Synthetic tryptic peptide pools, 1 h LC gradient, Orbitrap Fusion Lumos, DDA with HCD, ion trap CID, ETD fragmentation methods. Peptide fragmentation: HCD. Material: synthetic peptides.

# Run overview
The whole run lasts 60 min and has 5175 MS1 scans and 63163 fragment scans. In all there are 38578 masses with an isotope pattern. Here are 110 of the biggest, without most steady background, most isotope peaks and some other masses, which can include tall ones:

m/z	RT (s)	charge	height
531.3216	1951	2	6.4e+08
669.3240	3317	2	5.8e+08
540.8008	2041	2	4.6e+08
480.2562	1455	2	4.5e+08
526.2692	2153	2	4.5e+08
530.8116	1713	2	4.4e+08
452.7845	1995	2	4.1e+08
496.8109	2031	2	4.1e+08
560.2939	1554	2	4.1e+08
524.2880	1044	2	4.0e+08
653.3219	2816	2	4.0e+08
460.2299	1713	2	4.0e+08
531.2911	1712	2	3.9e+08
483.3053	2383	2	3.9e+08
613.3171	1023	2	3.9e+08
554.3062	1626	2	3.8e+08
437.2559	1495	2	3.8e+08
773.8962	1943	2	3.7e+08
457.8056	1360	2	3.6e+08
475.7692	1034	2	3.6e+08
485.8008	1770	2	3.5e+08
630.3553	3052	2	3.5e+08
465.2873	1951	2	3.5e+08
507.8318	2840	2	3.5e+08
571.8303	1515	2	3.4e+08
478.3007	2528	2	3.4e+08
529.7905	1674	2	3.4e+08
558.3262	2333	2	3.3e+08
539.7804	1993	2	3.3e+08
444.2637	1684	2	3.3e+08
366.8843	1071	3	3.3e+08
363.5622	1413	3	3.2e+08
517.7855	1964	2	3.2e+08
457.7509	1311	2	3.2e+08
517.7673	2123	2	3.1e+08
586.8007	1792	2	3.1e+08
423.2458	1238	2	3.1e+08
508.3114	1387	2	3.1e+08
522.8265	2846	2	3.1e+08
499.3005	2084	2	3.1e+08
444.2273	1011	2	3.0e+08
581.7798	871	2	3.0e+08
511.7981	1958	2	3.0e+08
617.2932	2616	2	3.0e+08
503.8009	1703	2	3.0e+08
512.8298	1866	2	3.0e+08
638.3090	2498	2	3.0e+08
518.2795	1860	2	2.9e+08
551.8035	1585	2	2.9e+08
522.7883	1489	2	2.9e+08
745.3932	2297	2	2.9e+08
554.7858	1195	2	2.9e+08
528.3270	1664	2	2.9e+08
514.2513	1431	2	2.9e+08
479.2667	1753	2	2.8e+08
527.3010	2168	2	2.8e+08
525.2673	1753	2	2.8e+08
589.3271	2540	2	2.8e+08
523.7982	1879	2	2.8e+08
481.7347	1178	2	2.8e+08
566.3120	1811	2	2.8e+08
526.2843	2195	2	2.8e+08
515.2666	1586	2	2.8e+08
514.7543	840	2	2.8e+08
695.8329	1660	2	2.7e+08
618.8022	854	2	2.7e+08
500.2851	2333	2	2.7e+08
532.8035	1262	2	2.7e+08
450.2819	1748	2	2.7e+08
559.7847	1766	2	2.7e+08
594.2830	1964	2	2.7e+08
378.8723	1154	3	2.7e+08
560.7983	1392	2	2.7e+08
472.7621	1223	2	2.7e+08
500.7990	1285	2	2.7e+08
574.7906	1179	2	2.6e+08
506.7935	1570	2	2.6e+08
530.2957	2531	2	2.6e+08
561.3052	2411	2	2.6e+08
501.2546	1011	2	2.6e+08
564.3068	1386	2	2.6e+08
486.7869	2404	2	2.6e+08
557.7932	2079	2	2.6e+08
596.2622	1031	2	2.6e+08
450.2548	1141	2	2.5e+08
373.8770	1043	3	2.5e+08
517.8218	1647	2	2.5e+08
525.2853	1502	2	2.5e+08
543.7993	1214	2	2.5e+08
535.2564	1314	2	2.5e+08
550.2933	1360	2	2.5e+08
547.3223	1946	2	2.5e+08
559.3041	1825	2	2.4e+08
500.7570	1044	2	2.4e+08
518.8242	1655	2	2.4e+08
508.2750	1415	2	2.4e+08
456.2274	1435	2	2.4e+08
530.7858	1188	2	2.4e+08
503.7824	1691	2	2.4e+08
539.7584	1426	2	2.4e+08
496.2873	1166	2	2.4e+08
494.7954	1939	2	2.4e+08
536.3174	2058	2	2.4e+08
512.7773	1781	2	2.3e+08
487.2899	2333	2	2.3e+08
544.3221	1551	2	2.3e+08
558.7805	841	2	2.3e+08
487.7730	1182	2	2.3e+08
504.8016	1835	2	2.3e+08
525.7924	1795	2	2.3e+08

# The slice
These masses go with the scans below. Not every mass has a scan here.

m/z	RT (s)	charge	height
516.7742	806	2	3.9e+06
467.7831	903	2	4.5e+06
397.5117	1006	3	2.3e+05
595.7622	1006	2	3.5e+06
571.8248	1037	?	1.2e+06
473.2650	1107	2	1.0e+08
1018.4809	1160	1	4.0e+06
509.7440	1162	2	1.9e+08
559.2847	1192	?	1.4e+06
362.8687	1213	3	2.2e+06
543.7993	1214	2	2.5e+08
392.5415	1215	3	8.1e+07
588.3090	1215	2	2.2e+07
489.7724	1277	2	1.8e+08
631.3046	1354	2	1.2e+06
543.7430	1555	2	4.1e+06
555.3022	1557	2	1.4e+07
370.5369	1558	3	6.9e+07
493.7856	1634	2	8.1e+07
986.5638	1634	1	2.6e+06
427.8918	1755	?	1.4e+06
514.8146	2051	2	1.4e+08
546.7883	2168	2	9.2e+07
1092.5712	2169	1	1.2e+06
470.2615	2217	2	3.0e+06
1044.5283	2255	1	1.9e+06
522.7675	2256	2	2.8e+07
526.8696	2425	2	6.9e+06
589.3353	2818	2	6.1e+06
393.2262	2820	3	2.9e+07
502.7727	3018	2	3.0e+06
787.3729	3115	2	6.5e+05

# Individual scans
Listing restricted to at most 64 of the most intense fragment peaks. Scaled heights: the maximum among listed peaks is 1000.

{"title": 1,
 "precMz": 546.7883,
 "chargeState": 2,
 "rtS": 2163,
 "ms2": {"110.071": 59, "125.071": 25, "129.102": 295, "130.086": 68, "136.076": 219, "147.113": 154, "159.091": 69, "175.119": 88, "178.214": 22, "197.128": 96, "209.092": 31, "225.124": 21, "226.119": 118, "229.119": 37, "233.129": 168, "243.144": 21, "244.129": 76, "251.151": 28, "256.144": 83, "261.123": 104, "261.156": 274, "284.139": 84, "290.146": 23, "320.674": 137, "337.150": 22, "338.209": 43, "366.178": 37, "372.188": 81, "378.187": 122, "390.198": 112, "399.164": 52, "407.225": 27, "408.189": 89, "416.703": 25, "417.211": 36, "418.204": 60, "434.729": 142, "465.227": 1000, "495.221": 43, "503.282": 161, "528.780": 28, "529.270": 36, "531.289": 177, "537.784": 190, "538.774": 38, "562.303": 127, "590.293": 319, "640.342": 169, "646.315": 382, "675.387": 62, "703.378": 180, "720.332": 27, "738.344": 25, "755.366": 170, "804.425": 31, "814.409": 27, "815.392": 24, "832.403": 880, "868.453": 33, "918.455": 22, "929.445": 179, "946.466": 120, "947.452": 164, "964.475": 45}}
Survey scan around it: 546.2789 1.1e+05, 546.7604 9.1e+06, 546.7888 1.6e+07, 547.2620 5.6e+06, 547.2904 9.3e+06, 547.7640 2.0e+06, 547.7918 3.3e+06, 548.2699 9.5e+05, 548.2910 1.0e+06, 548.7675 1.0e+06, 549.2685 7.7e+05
Peptide candidates:
1. (pyro)-QLLDHLENK: confident
Peaks accounted for:
m/z 590.29: b5
m/z 129.10: y1-H2O
m/z 261.16: y2
m/z 537.78: p-H2O 2+
m/z 703.38: b6
m/z 929.45: b8-NH3
m/z 755.37: y6
m/z 640.34: y5
m/z 503.28: y4
m/z 147.11: y1
m/z 434.73: y7 2+
m/z 320.67: y5 2+
m/z 562.30: a5
m/z 378.19: y6 2+
m/z 946.47: b8
m/z 390.20: y3
m/z 197.13: a2
m/z 372.19: y3-H2O
m/z 244.13: y2-NH3
m/z 130.09: y1-NH3
m/z 675.39: a6
m/z 110.07: H immonium
m/z 338.21: b3
m/z 495.22: internal DHLE
m/z 366.18: internal LDH
m/z 229.12: internal LD
m/z 868.45: y7
m/z 251.15: internal HL
m/z 814.41: b7-H2O
m/z 738.34: y6-NH3
m/z 815.39: b7-NH3
m/z 243.14: y2-H2O
m/z 225.12: b2

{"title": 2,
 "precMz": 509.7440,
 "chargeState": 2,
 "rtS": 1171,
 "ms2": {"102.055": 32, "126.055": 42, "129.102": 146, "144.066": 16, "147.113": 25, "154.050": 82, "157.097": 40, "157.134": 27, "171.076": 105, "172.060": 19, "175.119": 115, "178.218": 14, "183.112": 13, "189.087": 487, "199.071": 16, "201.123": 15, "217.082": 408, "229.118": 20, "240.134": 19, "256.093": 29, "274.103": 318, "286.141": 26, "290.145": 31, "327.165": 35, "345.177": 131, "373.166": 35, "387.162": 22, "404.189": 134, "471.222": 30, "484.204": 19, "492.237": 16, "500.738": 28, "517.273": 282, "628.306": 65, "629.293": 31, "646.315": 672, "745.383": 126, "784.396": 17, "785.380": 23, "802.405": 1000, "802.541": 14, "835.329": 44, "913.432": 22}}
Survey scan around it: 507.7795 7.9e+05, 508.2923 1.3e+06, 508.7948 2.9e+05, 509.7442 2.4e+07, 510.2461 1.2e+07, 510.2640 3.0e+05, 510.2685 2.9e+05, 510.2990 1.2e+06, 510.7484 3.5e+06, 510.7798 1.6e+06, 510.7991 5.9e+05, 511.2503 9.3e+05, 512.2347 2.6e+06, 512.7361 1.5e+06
Peptide candidates:
1. SEGVELNDR: confident
Peaks accounted for:
m/z 802.41: y7
m/z 646.32: y5
m/z 189.09: a2
m/z 217.08: b2
m/z 274.10: b3
m/z 517.27: y4
m/z 129.10: internal GV-CO
m/z 404.19: y3
m/z 745.38: y6
m/z 175.12: y1
m/z 628.31: y5-H2O
m/z 157.10: internal GV
m/z 102.06: E immonium
m/z 629.29: y5-NH3
m/z 290.15: y2
m/z 256.09: b3-H2O
m/z 500.74: p-H2O 2+
m/z 286.14: internal EGV
m/z 785.38: y7-NH3
m/z 387.16: y3-NH3
m/z 913.43: y8-H2O
m/z 229.12: internal VE
m/z 484.20: b5-H2O
m/z 784.40: y7-H2O
m/z 199.07: b2-H2O
m/z 201.12: internal VE-CO

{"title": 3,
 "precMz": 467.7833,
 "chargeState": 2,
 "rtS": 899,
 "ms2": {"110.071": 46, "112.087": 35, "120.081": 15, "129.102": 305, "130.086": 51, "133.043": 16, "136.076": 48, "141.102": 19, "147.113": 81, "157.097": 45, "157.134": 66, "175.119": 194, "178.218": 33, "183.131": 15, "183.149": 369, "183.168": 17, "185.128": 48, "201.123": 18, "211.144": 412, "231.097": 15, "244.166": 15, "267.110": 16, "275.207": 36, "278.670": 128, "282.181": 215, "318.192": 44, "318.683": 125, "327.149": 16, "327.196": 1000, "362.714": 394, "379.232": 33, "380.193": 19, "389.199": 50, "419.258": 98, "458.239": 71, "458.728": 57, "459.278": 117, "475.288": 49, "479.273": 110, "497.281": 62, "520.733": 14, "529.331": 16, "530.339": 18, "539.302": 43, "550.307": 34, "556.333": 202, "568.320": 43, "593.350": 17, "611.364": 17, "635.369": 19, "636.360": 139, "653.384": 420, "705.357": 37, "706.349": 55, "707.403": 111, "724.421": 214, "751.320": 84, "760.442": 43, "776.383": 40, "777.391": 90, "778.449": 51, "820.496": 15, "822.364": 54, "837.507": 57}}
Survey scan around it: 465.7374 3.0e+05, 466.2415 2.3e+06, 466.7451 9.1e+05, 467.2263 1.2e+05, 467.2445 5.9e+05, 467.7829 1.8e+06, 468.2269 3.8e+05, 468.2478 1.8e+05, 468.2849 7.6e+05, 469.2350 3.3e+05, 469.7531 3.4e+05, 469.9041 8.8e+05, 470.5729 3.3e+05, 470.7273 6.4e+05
Peptide candidates:
1. PLAPPGARR: confident
Peaks accounted for:
m/z 327.20: y6 2+
m/z 653.38: y6
m/z 211.14: b2
m/z 362.71: y7 2+
m/z 183.15: a2
m/z 282.18: b3
m/z 724.42: y7
m/z 556.33: y5
m/z 175.12: y1
m/z 636.36: y6-NH3
m/z 278.67: y5 2+
m/z 318.68: y6-NH3 2+
m/z 459.28: y4
m/z 479.27: internal PPGAR
m/z 419.26: y8 2+
m/z 157.13: internal LA-CO
m/z 837.51: y8
m/z 185.13: internal LA
m/z 539.30: y5-NH3
m/z 760.44: b8
m/z 112.09: R-NH3 immonium
m/z 379.23: b4

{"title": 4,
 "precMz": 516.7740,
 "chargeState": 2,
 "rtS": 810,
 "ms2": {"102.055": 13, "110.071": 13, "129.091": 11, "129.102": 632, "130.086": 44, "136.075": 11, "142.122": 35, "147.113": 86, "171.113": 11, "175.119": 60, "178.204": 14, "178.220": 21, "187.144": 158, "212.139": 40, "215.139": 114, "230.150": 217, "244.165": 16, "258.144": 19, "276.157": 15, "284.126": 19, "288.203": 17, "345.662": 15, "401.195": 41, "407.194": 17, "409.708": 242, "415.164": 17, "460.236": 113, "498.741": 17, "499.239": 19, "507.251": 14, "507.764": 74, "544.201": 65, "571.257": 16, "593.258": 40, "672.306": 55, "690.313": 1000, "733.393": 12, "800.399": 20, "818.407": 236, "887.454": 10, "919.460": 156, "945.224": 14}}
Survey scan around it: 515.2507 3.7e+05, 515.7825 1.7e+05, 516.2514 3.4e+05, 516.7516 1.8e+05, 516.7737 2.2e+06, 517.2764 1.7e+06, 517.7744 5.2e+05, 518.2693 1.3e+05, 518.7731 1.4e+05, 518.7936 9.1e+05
Peptide candidates:
1. ITKPGEMEK: confident
Peaks accounted for:
m/z 690.31: y6
m/z 129.10: y1-H2O
m/z 409.71: y7 2+
m/z 818.41: y7
m/z 230.15: internal TK
m/z 187.14: a2
m/z 919.46: y8
m/z 215.14: b2
m/z 460.24: y8 2+
m/z 147.11: y1
m/z 507.76: p-H2O 2+
m/z 544.20: internal PGEME
m/z 672.31: y6-H2O
m/z 130.09: y1-NH3
m/z 401.20: y7-NH3 2+
m/z 593.26: y5
m/z 212.14: b4-NH3 2+
m/z 800.40: y7-H2O
m/z 284.13: internal PGE
m/z 258.14: y2-H2O
m/z 407.19: y3
m/z 415.16: internal PGEM
m/z 276.16: y2
m/z 345.66: y6 2+
m/z 102.06: E immonium

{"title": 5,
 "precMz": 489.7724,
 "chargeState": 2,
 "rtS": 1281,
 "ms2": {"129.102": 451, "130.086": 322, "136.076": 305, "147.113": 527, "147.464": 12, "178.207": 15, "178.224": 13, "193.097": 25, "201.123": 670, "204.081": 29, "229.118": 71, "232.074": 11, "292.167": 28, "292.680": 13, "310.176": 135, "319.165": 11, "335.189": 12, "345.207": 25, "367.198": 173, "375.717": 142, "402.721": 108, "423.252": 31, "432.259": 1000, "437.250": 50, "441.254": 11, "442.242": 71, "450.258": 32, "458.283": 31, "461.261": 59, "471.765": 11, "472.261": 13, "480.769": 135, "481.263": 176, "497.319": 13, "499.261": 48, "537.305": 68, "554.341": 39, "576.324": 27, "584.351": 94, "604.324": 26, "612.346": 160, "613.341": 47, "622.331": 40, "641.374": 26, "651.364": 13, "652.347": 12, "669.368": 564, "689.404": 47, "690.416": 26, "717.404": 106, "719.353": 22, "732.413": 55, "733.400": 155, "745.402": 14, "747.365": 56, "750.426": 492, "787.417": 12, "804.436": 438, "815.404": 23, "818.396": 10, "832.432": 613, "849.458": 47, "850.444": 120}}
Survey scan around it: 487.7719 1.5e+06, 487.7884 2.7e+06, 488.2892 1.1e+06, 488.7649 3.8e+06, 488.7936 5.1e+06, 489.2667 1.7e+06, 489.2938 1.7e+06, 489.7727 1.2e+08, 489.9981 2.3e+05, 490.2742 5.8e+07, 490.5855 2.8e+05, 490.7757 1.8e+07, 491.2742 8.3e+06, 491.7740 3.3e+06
Peptide candidates:
1. DIGRGIGYK: confident
Peaks accounted for:
m/z 432.26: y8 2+
m/z 201.12: a2
m/z 832.43: b8
m/z 669.37: b7
m/z 147.11: y1
m/z 750.43: y7
m/z 129.10: y1-H2O
m/z 804.44: a8
m/z 130.09: y1-NH3
m/z 136.08: Y immonium
m/z 481.26: p-NH3 2+
m/z 367.20: y3
m/z 612.35: b6
m/z 733.40: y7-NH3
m/z 375.72: y7 2+
m/z 310.18: y2
m/z 480.77: p-H2O 2+
m/z 584.35: a6
m/z 229.12: b2
m/z 442.24: b4
m/z 537.31: y5
m/z 499.26: b5
m/z 613.34: b6 isotope
m/z 292.17: y2-H2O
m/z 641.37: a7
m/z 815.40: b8-NH3
m/z 651.36: b7-H2O
m/z 335.19: b7 2+
m/z 652.35: b7-NH3

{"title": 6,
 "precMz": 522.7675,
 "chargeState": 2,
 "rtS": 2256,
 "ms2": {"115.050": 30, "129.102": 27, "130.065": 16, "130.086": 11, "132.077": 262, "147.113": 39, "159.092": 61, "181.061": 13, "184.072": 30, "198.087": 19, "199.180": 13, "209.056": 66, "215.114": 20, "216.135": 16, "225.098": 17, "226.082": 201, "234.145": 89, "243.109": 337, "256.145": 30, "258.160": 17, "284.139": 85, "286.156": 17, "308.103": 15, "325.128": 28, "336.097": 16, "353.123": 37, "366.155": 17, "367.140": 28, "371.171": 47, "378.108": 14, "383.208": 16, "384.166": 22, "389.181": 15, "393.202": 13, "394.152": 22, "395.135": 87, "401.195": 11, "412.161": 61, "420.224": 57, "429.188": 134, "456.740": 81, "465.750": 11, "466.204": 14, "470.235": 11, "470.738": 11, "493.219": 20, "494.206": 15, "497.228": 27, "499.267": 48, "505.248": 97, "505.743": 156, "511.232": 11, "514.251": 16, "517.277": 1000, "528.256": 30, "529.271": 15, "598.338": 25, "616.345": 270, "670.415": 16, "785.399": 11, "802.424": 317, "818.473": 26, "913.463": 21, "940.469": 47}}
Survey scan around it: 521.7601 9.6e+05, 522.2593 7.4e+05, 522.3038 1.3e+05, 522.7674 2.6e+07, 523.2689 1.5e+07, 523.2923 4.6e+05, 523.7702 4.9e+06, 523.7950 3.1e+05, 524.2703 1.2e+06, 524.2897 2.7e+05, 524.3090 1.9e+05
Peptide candidates:
1. NQWVPWSK: confident
Peaks accounted for:
m/z 517.28: y4
m/z 243.11: b2
m/z 802.42: y6
m/z 616.35: y5
m/z 226.08: b2-NH3
m/z 429.19: b3
m/z 234.15: y2
m/z 284.14: internal PW
m/z 456.74: y7-H2O 2+
m/z 159.09: W immonium
m/z 412.16: b3-NH3
m/z 420.22: y3
m/z 499.27: y4-H2O
m/z 371.17: internal PWS
m/z 147.11: y1
m/z 256.15: internal PW-CO
m/z 528.26: b4
m/z 129.10: y1-H2O
m/z 598.34: y5-H2O
m/z 913.46: y7-NH3
m/z 215.11: a2
m/z 286.16: internal WV
m/z 258.16: internal WV-CO
m/z 225.10: b2-H2O
m/z 216.14: y2-H2O
m/z 514.25: p-NH3 2+
m/z 383.21: internal WVP
m/z 393.20: y6-NH3 2+
m/z 785.40: y6-NH3
m/z 511.23: b4-NH3
m/z 470.24: internal VPWS
m/z 465.75: y7 2+
m/z 130.09: y1-NH3
m/z 401.20: a3

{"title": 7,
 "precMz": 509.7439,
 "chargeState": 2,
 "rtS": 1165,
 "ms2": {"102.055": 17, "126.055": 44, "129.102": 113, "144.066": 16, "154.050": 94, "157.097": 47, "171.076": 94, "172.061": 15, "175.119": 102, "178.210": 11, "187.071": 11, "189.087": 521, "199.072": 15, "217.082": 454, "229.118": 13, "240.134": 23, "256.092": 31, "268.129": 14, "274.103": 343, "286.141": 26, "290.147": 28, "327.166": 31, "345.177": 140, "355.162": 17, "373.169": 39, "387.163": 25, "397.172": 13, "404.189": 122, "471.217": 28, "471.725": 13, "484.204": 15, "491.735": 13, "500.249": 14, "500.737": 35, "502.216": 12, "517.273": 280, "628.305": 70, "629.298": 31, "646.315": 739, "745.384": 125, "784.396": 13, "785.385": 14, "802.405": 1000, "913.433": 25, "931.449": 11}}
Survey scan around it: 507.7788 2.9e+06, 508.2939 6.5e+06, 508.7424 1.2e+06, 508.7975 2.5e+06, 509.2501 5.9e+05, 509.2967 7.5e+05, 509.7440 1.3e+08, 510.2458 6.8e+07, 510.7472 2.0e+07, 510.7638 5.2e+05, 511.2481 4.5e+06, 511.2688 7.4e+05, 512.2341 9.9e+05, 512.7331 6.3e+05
Same precursor as scan 2 and at about the same time. Recurring here: scan 2's b3, y1, y2, y3, y4, y5, y6 and y7.
Peptide candidates:
1. SEGVELNDR: confident
Peaks accounted for:
m/z 802.41: y7
m/z 646.32: y5
m/z 189.09: a2
m/z 217.08: b2
m/z 274.10: b3
m/z 517.27: y4
m/z 345.18: a4
m/z 745.38: y6
m/z 404.19: y3
m/z 129.10: internal GV-CO
m/z 175.12: y1
m/z 628.31: y5-H2O
m/z 157.10: internal GV
m/z 373.17: b4
m/z 500.74: p-H2O 2+
m/z 256.09: b3-H2O
m/z 629.30: y5-H2O isotope
m/z 290.15: y2
m/z 286.14: internal EGV
m/z 387.16: y3-NH3
m/z 913.43: y8-H2O
m/z 355.16: b4-H2O
m/z 102.06: E immonium
m/z 484.20: b5-H2O
m/z 199.07: b2-H2O
m/z 500.25: y4-NH3
m/z 268.13: internal EGV-H2O
m/z 785.39: y7-NH3
m/z 784.40: y7-H2O
m/z 229.12: internal VE
m/z 502.22: b5
m/z 187.07: internal EG
m/z 931.45: y8

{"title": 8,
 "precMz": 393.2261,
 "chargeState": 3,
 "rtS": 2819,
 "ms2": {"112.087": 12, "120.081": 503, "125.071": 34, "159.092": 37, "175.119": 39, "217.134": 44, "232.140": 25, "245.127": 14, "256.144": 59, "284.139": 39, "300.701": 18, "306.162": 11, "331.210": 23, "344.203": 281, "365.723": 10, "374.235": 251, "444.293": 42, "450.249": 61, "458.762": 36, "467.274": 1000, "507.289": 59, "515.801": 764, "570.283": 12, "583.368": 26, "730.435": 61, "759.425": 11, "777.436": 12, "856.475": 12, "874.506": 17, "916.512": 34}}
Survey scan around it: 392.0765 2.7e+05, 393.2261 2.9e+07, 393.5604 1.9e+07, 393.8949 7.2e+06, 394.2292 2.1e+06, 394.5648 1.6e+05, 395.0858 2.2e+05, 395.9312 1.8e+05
Peptide candidates:
1. FPWFRLVGR: confident
Peaks accounted for:
m/z 467.27: y7 2+
m/z 515.80: y8 2+
m/z 120.08: F immonium
m/z 344.20: y8 3+
m/z 374.24: y6 2+
m/z 730.44: y6-NH3
m/z 507.29: y8-NH3 2+
m/z 256.14: internal PW-CO
m/z 217.13: a2
m/z 444.29: y4
m/z 284.14: internal PW
m/z 175.12: y1
m/z 159.09: W immonium
m/z 458.76: y7-NH3 2+
m/z 916.51: y7-NH3
m/z 583.37: y5-NH3
m/z 232.14: y2
m/z 331.21: y3
m/z 300.70: y5 2+
m/z 245.13: b2
m/z 112.09: R-NH3 immonium
m/z 365.72: y6-NH3 2+

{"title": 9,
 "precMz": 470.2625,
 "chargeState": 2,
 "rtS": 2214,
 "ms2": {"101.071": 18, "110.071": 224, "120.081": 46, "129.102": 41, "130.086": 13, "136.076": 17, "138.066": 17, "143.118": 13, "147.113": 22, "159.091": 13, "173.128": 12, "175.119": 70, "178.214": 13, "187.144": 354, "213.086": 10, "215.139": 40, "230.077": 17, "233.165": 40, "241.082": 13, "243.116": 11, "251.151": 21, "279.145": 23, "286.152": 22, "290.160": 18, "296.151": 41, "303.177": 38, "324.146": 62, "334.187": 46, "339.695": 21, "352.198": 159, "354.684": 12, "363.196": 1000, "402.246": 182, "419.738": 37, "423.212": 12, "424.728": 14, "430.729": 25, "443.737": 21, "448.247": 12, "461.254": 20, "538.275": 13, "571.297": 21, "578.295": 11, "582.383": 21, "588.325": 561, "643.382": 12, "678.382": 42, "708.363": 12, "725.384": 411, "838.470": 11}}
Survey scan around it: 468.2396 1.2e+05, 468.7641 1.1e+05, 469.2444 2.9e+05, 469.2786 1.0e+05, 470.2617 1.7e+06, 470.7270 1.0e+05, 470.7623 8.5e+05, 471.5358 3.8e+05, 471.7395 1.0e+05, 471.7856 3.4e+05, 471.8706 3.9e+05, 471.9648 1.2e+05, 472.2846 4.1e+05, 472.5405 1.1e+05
Peptide candidates:
1. TIHWVQR: confident
Peaks accounted for:
m/z 363.20: y5 2+
m/z 588.33: y4
m/z 725.38: y5
m/z 187.14: a2
m/z 110.07: H immonium
m/z 402.25: y3
m/z 352.20: b3
m/z 175.12: y1
m/z 324.15: internal HW
m/z 334.19: b3-H2O
m/z 296.15: internal HW-CO
m/z 215.14: b2
m/z 303.18: y2
m/z 419.74: y6 2+
m/z 286.15: y2-NH3
m/z 251.15: internal IH
m/z 571.30: y4-NH3
m/z 461.25: p-H2O 2+
m/z 101.07: Q immonium
m/z 159.09: W immonium
m/z 538.28: b4
m/z 423.21: internal HWV
m/z 354.68: y5-NH3 2+
m/z 708.36: y5-NH3
m/z 838.47: y6

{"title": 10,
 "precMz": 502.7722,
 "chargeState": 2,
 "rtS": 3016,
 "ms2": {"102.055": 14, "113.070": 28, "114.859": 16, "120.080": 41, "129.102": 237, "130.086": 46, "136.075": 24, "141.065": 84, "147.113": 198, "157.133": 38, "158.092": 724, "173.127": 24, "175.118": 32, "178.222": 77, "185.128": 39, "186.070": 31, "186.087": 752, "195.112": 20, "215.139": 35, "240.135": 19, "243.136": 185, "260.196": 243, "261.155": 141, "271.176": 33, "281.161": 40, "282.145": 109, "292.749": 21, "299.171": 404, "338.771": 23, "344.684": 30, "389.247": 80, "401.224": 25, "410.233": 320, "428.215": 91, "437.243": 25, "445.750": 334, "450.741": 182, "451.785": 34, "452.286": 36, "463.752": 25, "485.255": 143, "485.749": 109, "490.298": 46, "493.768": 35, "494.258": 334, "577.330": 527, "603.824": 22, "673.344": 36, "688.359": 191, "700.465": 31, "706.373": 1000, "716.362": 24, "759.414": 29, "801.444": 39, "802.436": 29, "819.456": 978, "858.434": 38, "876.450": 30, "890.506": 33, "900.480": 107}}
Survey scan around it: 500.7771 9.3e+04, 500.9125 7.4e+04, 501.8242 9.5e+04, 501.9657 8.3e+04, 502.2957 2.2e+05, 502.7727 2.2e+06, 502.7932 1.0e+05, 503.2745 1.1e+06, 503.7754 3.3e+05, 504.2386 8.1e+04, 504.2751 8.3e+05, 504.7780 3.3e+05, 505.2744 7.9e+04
Peptide candidates:
1. NALESTKNK: confident
Peaks accounted for:
m/z 706.37: y6
m/z 819.46: y7
m/z 186.09: b2
m/z 158.09: a2
m/z 577.33: y5
m/z 299.17: b3
m/z 445.75: y8 2+
m/z 494.26: p-NH3 2+
m/z 410.23: y7 2+
m/z 129.10: y1-H2O
m/z 147.11: y1
m/z 688.36: y6-H2O
m/z 243.14: internal LE
m/z 261.16: y2
m/z 282.15: b3-NH3
m/z 428.22: b4
m/z 389.25: y3
m/z 130.09: y1-NH3
m/z 490.30: y4
m/z 281.16: b3-H2O
m/z 801.44: y7-H2O
m/z 185.13: internal AL
m/z 157.13: internal AL-CO
m/z 858.43: b8
m/z 493.77: p-H2O 2+
m/z 215.14: internal LE-CO
m/z 271.18: a3
m/z 344.68: y6-H2O 2+
m/z 802.44: y7-NH3
m/z 401.22: y7-H2O 2+
m/z 102.06: E immonium

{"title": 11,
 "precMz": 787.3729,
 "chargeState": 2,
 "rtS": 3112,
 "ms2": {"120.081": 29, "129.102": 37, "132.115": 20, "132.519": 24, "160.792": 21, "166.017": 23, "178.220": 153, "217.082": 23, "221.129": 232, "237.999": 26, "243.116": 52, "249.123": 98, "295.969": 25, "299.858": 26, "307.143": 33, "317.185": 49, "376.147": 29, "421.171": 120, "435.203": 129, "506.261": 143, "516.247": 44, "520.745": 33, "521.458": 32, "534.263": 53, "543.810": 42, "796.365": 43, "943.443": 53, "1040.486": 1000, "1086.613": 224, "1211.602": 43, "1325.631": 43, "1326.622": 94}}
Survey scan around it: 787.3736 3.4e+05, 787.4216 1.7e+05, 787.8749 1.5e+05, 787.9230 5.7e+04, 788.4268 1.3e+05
Peptide candidates:
1. TFDGLPFDFVGAC(cam)K: confident
Peaks accounted for:
m/z 1040.49: b9
m/z 221.13: a2
m/z 506.26: a5
m/z 435.20: y4
m/z 421.17: b4
m/z 249.12: b2
m/z 534.26: b5
m/z 943.44: y8
m/z 516.25: b5-H2O
m/z 1325.63: y12
m/z 796.37: y7
m/z 129.10: y1-H2O
m/z 307.14: y2
m/z 520.75: y9 2+
m/z 120.08: F immonium

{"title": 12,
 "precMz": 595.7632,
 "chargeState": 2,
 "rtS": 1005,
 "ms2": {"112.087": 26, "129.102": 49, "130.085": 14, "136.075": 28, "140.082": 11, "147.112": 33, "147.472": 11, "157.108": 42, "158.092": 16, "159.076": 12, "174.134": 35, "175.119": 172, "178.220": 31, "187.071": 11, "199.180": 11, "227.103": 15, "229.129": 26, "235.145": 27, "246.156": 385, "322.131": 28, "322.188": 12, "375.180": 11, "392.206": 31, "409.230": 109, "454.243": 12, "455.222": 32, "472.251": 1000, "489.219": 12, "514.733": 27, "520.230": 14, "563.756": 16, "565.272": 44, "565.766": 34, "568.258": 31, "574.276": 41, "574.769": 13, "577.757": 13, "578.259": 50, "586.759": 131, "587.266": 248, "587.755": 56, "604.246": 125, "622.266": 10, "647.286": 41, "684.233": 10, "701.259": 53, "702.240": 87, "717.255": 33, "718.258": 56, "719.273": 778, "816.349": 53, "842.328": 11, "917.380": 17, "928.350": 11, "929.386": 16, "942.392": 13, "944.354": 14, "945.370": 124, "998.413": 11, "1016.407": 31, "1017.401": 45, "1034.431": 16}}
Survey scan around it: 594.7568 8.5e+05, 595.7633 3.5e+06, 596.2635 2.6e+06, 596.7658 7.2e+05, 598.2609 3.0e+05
Peptide candidates:
1. RW(diox)NDDPEAR: probable
Peaks accounted for:
m/z 472.25: y4
m/z 719.27: b5
m/z 246.16: y2
m/z 175.12: y1
m/z 586.76: p-H2O 2+
m/z 604.25: b4
m/z 945.37: b7
m/z 702.24: b5-NH3
m/z 701.26: b5-H2O
m/z 1017.40: y8-NH3
m/z 157.11: y1-H2O
m/z 455.22: y4-NH3
m/z 1016.41: b8
m/z 112.09: R-NH3 immonium
m/z 229.13: y2-NH3
m/z 917.38: a7
m/z 158.09: y1-NH3
m/z 227.10: internal PE
m/z 489.22: b3
m/z 454.24: y4-H2O
m/z 375.18: b2
m/z 928.35: b7-NH3

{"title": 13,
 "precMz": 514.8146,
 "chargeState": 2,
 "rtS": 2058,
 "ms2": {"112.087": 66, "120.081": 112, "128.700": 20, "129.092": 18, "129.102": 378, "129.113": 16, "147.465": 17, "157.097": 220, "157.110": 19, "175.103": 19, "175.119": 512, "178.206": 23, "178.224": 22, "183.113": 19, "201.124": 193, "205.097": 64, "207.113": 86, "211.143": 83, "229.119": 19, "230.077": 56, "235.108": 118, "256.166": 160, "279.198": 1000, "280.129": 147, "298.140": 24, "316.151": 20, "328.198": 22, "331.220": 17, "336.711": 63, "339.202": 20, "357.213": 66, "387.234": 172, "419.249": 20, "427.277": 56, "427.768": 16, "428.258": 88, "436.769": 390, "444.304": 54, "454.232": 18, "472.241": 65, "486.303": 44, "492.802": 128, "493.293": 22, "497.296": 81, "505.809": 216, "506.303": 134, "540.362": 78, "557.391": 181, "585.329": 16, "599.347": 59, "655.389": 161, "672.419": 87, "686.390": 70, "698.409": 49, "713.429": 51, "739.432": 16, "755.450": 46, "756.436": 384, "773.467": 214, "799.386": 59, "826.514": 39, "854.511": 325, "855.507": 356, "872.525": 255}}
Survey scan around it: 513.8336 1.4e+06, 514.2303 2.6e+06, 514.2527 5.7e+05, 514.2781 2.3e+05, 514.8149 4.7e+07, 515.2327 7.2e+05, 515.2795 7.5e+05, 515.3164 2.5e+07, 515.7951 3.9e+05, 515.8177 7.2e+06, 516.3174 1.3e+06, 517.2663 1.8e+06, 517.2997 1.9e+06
Peptide candidates:
1. GVVTDLLRR: confident
Peaks accounted for:
m/z 279.20: y4 2+
m/z 175.12: y1
m/z 436.77: y7 2+
m/z 756.44: y6-NH3
m/z 129.10: a2
m/z 855.51: y7-NH3
m/z 854.51: b8
m/z 872.53: y7
m/z 157.10: b2
m/z 505.81: p-H2O 2+
m/z 773.47: y6
m/z 201.12: internal VT
m/z 557.39: y4
m/z 387.23: y6 2+
m/z 655.39: y5-NH3
m/z 256.17: b3
m/z 506.30: p-NH3 2+
m/z 428.26: y7-NH3 2+
m/z 672.42: y5
m/z 540.36: y4-NH3
m/z 357.21: b4
m/z 112.09: R-NH3 immonium
m/z 472.24: b5
m/z 336.71: y5 2+
m/z 427.28: y3-NH3
m/z 444.30: y3
m/z 698.41: b7
m/z 755.45: y6-H2O
m/z 486.30: y8 2+
m/z 826.51: a8
m/z 298.14: internal VTD-H2O
m/z 328.20: y5-NH3 2+
m/z 316.15: internal VTD
m/z 339.20: b4-H2O
m/z 419.25: b8-NH3 2+
m/z 229.12: internal DL
m/z 157.11: y1-H2O
m/z 183.11: internal VT-H2O
m/z 454.23: b5-H2O
m/z 331.22: y2
m/z 129.11: R immonium
m/z 585.33: b6

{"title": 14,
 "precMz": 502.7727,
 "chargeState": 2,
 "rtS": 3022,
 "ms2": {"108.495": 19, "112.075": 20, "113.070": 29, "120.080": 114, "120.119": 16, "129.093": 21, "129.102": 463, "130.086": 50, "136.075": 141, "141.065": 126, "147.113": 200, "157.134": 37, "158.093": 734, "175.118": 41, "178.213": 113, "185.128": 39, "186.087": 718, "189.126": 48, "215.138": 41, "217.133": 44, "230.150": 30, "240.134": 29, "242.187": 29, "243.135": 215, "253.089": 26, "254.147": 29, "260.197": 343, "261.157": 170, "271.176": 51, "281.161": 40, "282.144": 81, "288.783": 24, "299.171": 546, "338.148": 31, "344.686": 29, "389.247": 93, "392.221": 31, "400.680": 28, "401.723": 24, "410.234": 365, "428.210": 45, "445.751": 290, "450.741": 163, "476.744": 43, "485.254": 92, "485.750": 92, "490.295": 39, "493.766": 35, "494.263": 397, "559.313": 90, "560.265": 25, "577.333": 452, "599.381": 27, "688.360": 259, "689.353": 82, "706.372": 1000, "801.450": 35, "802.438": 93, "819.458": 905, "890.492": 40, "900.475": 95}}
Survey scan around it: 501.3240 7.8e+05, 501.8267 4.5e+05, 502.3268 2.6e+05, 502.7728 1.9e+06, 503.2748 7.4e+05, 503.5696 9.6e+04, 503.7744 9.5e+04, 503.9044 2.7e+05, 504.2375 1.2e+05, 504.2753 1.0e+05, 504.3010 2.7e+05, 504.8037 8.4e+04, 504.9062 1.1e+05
Same precursor as scan 10 and at about the same time. Recurring here: that scan's y2, y3, y4, y5, y6, y7, y7 2+ and y8 2+.
Peptide candidates:
1. NALESTKNK: confident
Peaks accounted for:
m/z 706.37: y6
m/z 819.46: y7
m/z 158.09: a2
m/z 186.09: b2
m/z 299.17: b3
m/z 129.10: y1-H2O
m/z 577.33: y5
m/z 494.26: p-NH3 2+
m/z 410.23: y7 2+
m/z 445.75: y8 2+
m/z 688.36: y6-H2O
m/z 243.14: internal LE
m/z 147.11: y1
m/z 261.16: y2
m/z 389.25: y3
m/z 802.44: y7-NH3
m/z 559.31: y5-H2O
m/z 689.35: y6-NH3
m/z 282.14: b3-NH3
m/z 271.18: a3
m/z 130.09: y1-NH3
m/z 428.21: b4
m/z 215.14: internal LE-CO
m/z 281.16: b3-H2O
m/z 890.49: y8
m/z 185.13: internal AL
m/z 490.30: y4
m/z 157.13: internal AL-CO
m/z 801.45: y7-H2O
m/z 493.77: p-H2O 2+
m/z 230.15: internal TK
m/z 344.69: y6-H2O 2+
m/z 401.72: y7-NH3 2+

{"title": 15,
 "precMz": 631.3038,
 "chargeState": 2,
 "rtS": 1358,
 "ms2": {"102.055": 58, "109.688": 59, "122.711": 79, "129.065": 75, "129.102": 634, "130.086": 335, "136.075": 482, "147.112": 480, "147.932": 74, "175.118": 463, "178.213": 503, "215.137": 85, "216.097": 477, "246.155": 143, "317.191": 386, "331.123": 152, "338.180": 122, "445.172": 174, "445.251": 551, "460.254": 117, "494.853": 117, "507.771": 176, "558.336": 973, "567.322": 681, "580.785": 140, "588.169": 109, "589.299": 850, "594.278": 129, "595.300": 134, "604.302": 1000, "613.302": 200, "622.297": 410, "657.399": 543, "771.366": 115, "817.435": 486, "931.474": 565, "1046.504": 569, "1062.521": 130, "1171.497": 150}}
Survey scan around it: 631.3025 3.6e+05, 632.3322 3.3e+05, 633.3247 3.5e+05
Peptide candidates:
1. TNDNC(cam)VLQAAR: confident
Peaks accounted for:
m/z 558.34: y5
m/z 1046.50: y9
m/z 931.47: y8
m/z 445.25: y4
m/z 657.40: y6
m/z 817.44: y7
m/z 216.10: b2
m/z 175.12: y1
m/z 622.30: p-H2O 2+
m/z 317.19: y3
m/z 445.17: b4
m/z 331.12: b3
m/z 246.16: y2
m/z 580.79: y10 2+
m/z 588.17: b5-NH3

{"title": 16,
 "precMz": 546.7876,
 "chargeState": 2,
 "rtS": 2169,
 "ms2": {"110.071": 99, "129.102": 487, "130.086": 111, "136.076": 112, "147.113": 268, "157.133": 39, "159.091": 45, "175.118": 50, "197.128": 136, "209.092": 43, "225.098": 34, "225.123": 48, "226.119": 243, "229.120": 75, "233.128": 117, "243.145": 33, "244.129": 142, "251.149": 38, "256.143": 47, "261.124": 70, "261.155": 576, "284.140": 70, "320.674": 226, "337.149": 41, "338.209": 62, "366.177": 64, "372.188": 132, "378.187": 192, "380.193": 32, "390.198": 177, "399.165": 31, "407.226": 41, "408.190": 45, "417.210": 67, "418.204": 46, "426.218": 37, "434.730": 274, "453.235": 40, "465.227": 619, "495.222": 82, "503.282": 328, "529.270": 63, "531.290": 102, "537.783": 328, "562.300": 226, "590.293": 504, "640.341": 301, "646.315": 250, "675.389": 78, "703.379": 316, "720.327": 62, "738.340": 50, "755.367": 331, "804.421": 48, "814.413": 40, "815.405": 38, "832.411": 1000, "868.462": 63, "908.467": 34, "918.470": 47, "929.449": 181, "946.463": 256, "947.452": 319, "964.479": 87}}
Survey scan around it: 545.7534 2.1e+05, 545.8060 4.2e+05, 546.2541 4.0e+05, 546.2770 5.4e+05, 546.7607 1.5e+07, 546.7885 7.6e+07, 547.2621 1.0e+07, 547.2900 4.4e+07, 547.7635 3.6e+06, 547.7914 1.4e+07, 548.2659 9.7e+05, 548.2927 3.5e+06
The same precursor as scan 1 and at about the same time. Recurring here: scan 1's y2, y3, y4, y5, y5 2+, y6, y6 2+ and y7 2+.
Peptide candidates:
1. (pyro)-QLLDHLENK: confident
Peaks accounted for:
m/z 261.16: y2
m/z 590.29: b5
m/z 129.10: y1-H2O
m/z 755.37: y6
m/z 503.28: y4
m/z 537.78: p-H2O 2+
m/z 703.38: b6
m/z 640.34: y5
m/z 434.73: y7 2+
m/z 147.11: y1
m/z 946.46: b8
m/z 562.30: a5
m/z 320.67: y5 2+
m/z 378.19: y6 2+
m/z 390.20: y3
m/z 244.13: y2-NH3
m/z 197.13: a2
m/z 372.19: y3-H2O
m/z 130.09: y1-NH3
m/z 110.07: H immonium
m/z 495.22: internal DHLE
m/z 675.39: a6
m/z 229.12: internal LD
m/z 366.18: internal LDH
m/z 338.21: b3
m/z 738.34: y6-NH3
m/z 225.12: b2
m/z 918.47: a8
m/z 453.24: b4
m/z 814.41: b7-H2O
m/z 251.15: internal HL
m/z 815.41: b7-H2O isotope
m/z 426.22: y7-NH3 2+
m/z 243.15: y2-H2O
m/z 380.19: internal HLE

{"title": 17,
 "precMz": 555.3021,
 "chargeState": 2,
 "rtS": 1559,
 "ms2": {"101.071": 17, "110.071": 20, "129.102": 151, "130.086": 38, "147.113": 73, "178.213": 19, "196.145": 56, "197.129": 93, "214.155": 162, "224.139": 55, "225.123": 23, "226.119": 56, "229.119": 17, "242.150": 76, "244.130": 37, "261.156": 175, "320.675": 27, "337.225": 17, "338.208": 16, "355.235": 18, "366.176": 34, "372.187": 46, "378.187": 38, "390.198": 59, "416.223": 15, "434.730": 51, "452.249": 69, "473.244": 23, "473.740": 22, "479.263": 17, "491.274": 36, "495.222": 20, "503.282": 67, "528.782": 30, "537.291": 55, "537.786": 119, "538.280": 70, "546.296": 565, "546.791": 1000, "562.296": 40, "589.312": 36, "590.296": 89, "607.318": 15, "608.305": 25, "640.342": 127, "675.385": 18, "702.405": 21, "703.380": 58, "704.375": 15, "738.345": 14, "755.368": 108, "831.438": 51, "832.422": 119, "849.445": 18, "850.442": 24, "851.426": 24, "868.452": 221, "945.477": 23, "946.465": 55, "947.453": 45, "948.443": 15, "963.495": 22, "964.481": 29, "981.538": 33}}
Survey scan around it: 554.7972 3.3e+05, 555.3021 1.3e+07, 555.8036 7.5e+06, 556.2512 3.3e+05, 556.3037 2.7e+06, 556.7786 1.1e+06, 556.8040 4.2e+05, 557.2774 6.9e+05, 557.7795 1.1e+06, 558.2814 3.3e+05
Relative to scan 1, the neutral mass is about 17.03 Da heavier. Shared peaks include scan 1's y3, y4, y5, y5 2+, y6, y6 2+, y7 and y7 2+. Shifted by that mass: scan 1's b2 to 242.15, b3 to 355.24, b5 to 607.32, b8 to 963.50.
Peptide candidates:
1. QLLDHLENK: confident
Peaks accounted for:
m/z 546.79: p-NH3 2+
m/z 546.30: p-H2O 2+
m/z 868.45: y7
m/z 261.16: y2
m/z 214.16: a2
m/z 129.10: y1-H2O
m/z 640.34: y5
m/z 832.42: b7-NH3
m/z 755.37: y6
m/z 590.30: b5-NH3
m/z 242.15: b2
m/z 147.11: y1
m/z 452.25: b4-H2O
m/z 503.28: y4
m/z 390.20: y3
m/z 703.38: b6-NH3
m/z 224.14: b2-H2O
m/z 946.47: b8-NH3
m/z 831.44: b7-H2O
m/z 434.73: y7 2+
m/z 372.19: y3-H2O
m/z 947.45: b8-NH3 isotope
m/z 378.19: y6 2+
m/z 130.09: y1-NH3
m/z 244.13: y2-NH3
m/z 491.27: y8 2+
m/z 589.31: b5-H2O
m/z 366.18: internal LDH
m/z 981.54: y8
m/z 320.68: y5 2+
m/z 850.44: y7-H2O
m/z 851.43: y7-NH3
m/z 473.24: b8-H2O 2+
m/z 225.12: b2-NH3
m/z 945.48: b8-H2O
m/z 963.50: b8
m/z 473.74: b8-NH3 2+
m/z 110.07: H immonium
m/z 495.22: internal DHLE
m/z 849.45: b7
m/z 355.24: b3
m/z 337.23: b3-H2O
m/z 479.26: internal LLDH
m/z 229.12: internal LD
m/z 101.07: a1
m/z 338.21: b3-NH3
m/z 948.44: b8-NH3 2nd isotope
m/z 704.38: b6-NH3 isotope
m/z 416.22: b7-H2O 2+
m/z 607.32: b5
m/z 738.35: y6-NH3

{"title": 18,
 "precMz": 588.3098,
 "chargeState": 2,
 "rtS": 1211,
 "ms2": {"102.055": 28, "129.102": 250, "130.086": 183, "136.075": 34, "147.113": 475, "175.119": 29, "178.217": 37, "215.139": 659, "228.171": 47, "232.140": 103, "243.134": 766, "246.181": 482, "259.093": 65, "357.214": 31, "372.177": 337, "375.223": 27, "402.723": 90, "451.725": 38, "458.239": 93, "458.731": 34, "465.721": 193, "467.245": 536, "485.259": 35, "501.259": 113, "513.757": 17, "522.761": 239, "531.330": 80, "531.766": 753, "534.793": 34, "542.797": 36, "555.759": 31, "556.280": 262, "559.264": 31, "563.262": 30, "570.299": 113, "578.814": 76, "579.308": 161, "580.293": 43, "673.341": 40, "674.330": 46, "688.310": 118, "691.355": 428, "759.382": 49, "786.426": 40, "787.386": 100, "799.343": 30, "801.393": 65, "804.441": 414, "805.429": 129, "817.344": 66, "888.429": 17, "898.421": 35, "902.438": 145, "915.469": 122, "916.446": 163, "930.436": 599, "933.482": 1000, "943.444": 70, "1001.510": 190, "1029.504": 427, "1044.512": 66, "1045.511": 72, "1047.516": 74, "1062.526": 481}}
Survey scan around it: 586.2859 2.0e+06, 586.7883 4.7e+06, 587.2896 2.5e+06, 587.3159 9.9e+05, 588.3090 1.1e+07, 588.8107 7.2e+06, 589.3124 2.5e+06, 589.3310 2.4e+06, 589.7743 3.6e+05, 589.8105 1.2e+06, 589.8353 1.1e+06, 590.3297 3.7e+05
Peptide candidates:
1. IEELC(cam)REVK: confident
Peaks accounted for:
m/z 933.48: y7
m/z 243.13: b2
m/z 531.77: y8 2+
m/z 215.14: a2
m/z 930.44: b7
m/z 467.25: y7 2+
m/z 246.18: y2
m/z 1062.53: y8
m/z 147.11: y1
m/z 691.36: y5
m/z 1029.50: b8
m/z 804.44: y6
m/z 372.18: b3
m/z 129.10: y1-H2O
m/z 522.76: y8-H2O 2+
m/z 465.72: b7 2+
m/z 1001.51: a8
m/z 130.09: y1-NH3
m/z 579.31: p-H2O 2+
m/z 902.44: a7
m/z 915.47: y7-H2O
m/z 458.24: y7-H2O 2+
m/z 402.72: y6 2+
m/z 531.33: y4
m/z 1045.51: y8-H2O isotope
m/z 1044.51: y8-H2O
m/z 801.39: b6
m/z 259.09: internal EE
m/z 228.17: y2-H2O
m/z 674.33: y5-NH3
m/z 786.43: y6-H2O
m/z 673.34: y5-H2O
m/z 485.26: b4
m/z 458.73: y7-NH3 2+
m/z 357.21: y3-H2O
m/z 559.26: internal ELC(cam)R
m/z 102.06: E immonium
m/z 375.22: y3

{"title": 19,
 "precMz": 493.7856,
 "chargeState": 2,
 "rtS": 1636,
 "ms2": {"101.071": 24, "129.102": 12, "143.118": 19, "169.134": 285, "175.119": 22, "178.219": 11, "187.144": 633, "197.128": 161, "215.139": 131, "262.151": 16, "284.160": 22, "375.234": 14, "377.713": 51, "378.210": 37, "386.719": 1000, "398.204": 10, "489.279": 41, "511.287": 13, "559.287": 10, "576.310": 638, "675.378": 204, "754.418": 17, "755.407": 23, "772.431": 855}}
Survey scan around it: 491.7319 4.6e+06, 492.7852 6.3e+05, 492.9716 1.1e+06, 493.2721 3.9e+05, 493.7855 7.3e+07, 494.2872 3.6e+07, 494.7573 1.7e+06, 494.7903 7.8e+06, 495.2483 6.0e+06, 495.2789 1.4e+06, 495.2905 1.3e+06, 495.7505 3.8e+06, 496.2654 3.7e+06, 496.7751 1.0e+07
Peptide candidates:
1. TLPVSNLSR: confident
Peaks accounted for:
m/z 386.72: y7 2+
m/z 772.43: y7
m/z 576.31: y5
m/z 187.14: a2
m/z 675.38: y6
m/z 197.13: b2-H2O
m/z 215.14: b2
m/z 377.71: y7-H2O 2+
m/z 489.28: y4
m/z 378.21: y7-NH3 2+
m/z 755.41: y7-NH3
m/z 175.12: y1
m/z 284.16: internal PVS
m/z 754.42: y7-H2O
m/z 262.15: y2
m/z 375.23: y3
m/z 511.29: internal PVSNL
m/z 559.29: y5-NH3
m/z 398.20: internal PVSN

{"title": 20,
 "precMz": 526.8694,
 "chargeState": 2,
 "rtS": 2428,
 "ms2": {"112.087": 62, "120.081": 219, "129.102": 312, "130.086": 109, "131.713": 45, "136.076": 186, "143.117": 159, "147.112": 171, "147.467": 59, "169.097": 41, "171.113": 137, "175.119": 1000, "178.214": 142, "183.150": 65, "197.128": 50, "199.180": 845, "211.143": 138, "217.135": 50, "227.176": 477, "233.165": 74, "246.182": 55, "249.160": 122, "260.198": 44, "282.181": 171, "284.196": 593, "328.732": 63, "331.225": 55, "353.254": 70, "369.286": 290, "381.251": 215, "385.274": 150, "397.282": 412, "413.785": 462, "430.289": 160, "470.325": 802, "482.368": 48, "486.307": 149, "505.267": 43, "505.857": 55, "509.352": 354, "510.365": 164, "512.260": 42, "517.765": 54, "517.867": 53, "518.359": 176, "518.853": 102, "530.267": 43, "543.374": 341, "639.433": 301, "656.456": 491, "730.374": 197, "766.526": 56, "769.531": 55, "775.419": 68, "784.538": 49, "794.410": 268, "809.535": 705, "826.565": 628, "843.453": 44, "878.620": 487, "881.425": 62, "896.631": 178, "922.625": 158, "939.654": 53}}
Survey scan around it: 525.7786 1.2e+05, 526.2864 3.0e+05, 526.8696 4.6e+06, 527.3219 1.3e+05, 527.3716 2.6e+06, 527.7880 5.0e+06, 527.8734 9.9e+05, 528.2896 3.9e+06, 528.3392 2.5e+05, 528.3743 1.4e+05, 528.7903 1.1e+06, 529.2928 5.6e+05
Peptide candidates:
1. ILGLIIVRR: confident
Peaks accounted for:
m/z 175.12: y1
m/z 199.18: a2
m/z 470.33: y8 2+
m/z 809.54: y7-NH3
m/z 826.57: y7
m/z 284.20: b3
m/z 656.46: y5
m/z 878.62: b8
m/z 227.18: b2
m/z 413.79: y7 2+
m/z 397.28: b4
m/z 543.37: y4
m/z 639.43: y5-NH3
m/z 369.29: a4
m/z 518.36: p-NH3 2+
m/z 510.37: b5
m/z 430.29: y3
m/z 143.12: internal LG-CO
m/z 922.63: y8-NH3
m/z 385.27: y6 2+
m/z 171.11: internal LG
m/z 518.85: p-NH3 2+ isotope
m/z 328.73: y5 2+
m/z 112.09: R-NH3 immonium
m/z 517.87: p-H2O 2+
m/z 939.65: y8
m/z 482.37: a5

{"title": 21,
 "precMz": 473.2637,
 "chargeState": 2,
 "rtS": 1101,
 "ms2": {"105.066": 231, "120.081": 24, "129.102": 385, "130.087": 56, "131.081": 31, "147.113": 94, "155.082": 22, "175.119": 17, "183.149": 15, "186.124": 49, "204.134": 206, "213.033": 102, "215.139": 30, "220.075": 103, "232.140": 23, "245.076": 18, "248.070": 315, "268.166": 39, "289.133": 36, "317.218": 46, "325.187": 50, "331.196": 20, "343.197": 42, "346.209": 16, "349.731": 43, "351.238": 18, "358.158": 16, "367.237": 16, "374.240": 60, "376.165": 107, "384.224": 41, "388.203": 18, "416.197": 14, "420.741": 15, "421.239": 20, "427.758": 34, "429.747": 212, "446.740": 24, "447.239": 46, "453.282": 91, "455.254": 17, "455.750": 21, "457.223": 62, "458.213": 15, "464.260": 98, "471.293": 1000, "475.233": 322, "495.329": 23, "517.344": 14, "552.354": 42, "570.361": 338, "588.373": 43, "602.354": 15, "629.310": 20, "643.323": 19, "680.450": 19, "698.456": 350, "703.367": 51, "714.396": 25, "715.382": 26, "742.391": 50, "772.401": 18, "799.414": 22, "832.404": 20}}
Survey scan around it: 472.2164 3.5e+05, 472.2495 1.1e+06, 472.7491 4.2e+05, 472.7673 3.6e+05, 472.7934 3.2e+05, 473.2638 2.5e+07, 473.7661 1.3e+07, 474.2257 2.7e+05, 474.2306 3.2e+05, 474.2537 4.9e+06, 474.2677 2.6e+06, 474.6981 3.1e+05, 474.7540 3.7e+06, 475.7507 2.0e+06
Peptide candidates:
1. SC(cam)KVPGLGK: confident
Peaks accounted for:
m/z 471.29: y5
m/z 129.10: y1-H2O
m/z 698.46: y7
m/z 570.36: y6
m/z 475.23: b4
m/z 248.07: b2
m/z 429.75: y8 2+
m/z 204.13: y2
m/z 376.17: b3
m/z 220.08: a2
m/z 464.26: p-H2O 2+
m/z 147.11: y1
m/z 457.22: b4-H2O
m/z 374.24: y4
m/z 130.09: y1-NH3
m/z 742.39: b7
m/z 325.19: internal PGLG
m/z 186.12: y2-H2O
m/z 447.24: a4
m/z 317.22: y3
m/z 349.73: y7 2+
m/z 268.17: internal PGL
m/z 289.13: internal C(cam)K
m/z 714.40: a7
m/z 799.41: b8
m/z 155.08: internal PG
m/z 629.31: b6
m/z 388.20: internal C(cam)KV
m/z 358.16: b3-H2O
m/z 367.24: internal VPGL

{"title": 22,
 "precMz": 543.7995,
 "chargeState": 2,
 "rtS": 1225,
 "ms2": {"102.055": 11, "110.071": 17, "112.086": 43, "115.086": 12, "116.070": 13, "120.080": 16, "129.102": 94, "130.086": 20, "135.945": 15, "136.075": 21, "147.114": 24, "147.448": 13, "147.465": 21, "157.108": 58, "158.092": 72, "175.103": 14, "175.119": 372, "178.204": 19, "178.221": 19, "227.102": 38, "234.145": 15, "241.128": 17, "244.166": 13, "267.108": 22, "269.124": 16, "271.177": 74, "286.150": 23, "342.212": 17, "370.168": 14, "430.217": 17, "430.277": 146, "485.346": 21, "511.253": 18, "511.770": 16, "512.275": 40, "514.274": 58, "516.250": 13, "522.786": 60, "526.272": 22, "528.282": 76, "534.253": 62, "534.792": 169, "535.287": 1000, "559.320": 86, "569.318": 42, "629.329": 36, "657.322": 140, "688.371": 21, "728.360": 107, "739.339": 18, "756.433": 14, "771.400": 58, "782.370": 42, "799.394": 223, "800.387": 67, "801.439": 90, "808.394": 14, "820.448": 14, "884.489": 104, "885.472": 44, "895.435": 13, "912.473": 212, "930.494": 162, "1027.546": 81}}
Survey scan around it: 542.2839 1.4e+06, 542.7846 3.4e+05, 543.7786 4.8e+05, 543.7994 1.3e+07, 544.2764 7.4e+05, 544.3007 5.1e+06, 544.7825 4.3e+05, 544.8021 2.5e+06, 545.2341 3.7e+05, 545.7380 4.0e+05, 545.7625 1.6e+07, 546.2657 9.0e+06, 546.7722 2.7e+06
Peptide candidates:
1. RELEEAALR: confident
Peaks accounted for:
m/z 535.29: p-NH3 2+
m/z 175.12: y1
m/z 799.39: b7
m/z 912.47: b8
m/z 534.79: p-H2O 2+
m/z 930.49: y8
m/z 430.28: y4
m/z 657.32: b5
m/z 728.36: b6
m/z 884.49: a8
m/z 801.44: y7
m/z 559.32: y5
m/z 528.28: b4
m/z 271.18: y2-NH3
m/z 158.09: y1-NH3
m/z 800.39: b7 isotope
m/z 771.40: a7
m/z 157.11: y1-H2O
m/z 112.09: R-NH3 immonium
m/z 782.37: b7-NH3
m/z 629.33: a5
m/z 286.15: b2
m/z 688.37: y6
m/z 511.25: b4-NH3
m/z 342.21: y3-NH3
m/z 269.12: b2-NH3
m/z 895.44: b8-NH3
m/z 102.06: E immonium

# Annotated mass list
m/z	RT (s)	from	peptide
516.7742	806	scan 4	ITKPGEMEK
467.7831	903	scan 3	PLAPPGARR
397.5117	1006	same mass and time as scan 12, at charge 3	RW(diox)NDDPEAR
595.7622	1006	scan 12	RW(diox)NDDPEAR
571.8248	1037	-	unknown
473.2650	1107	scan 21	SC(cam)KVPGLGK
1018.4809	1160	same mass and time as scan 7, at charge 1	SEGVELNDR
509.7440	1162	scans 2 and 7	SEGVELNDR
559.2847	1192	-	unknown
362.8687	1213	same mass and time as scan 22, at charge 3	RELEEAALR
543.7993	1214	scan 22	RELEEAALR
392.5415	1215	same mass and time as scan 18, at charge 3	IEELC(cam)REVK
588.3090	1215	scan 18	IEELC(cam)REVK
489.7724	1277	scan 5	DIGRGIGYK
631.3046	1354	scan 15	TNDNC(cam)VLQAAR
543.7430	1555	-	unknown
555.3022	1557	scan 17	QLLDHLENK
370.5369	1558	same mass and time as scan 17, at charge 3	QLLDHLENK
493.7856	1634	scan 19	TLPVSNLSR
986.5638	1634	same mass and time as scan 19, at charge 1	TLPVSNLSR
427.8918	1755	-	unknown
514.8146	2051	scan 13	GVVTDLLRR
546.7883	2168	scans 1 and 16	(pyro)-QLLDHLENK
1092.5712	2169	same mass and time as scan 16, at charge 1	(pyro)-QLLDHLENK
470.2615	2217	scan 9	TIHWVQR
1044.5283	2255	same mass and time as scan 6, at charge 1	NQWVPWSK
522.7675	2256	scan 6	NQWVPWSK
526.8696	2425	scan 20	ILGLIIVRR
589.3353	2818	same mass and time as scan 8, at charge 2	FPWFRLVGR
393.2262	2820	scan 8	FPWFRLVGR
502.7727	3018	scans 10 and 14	NALESTKNK
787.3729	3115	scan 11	TFDGLPFDFVGAC(cam)K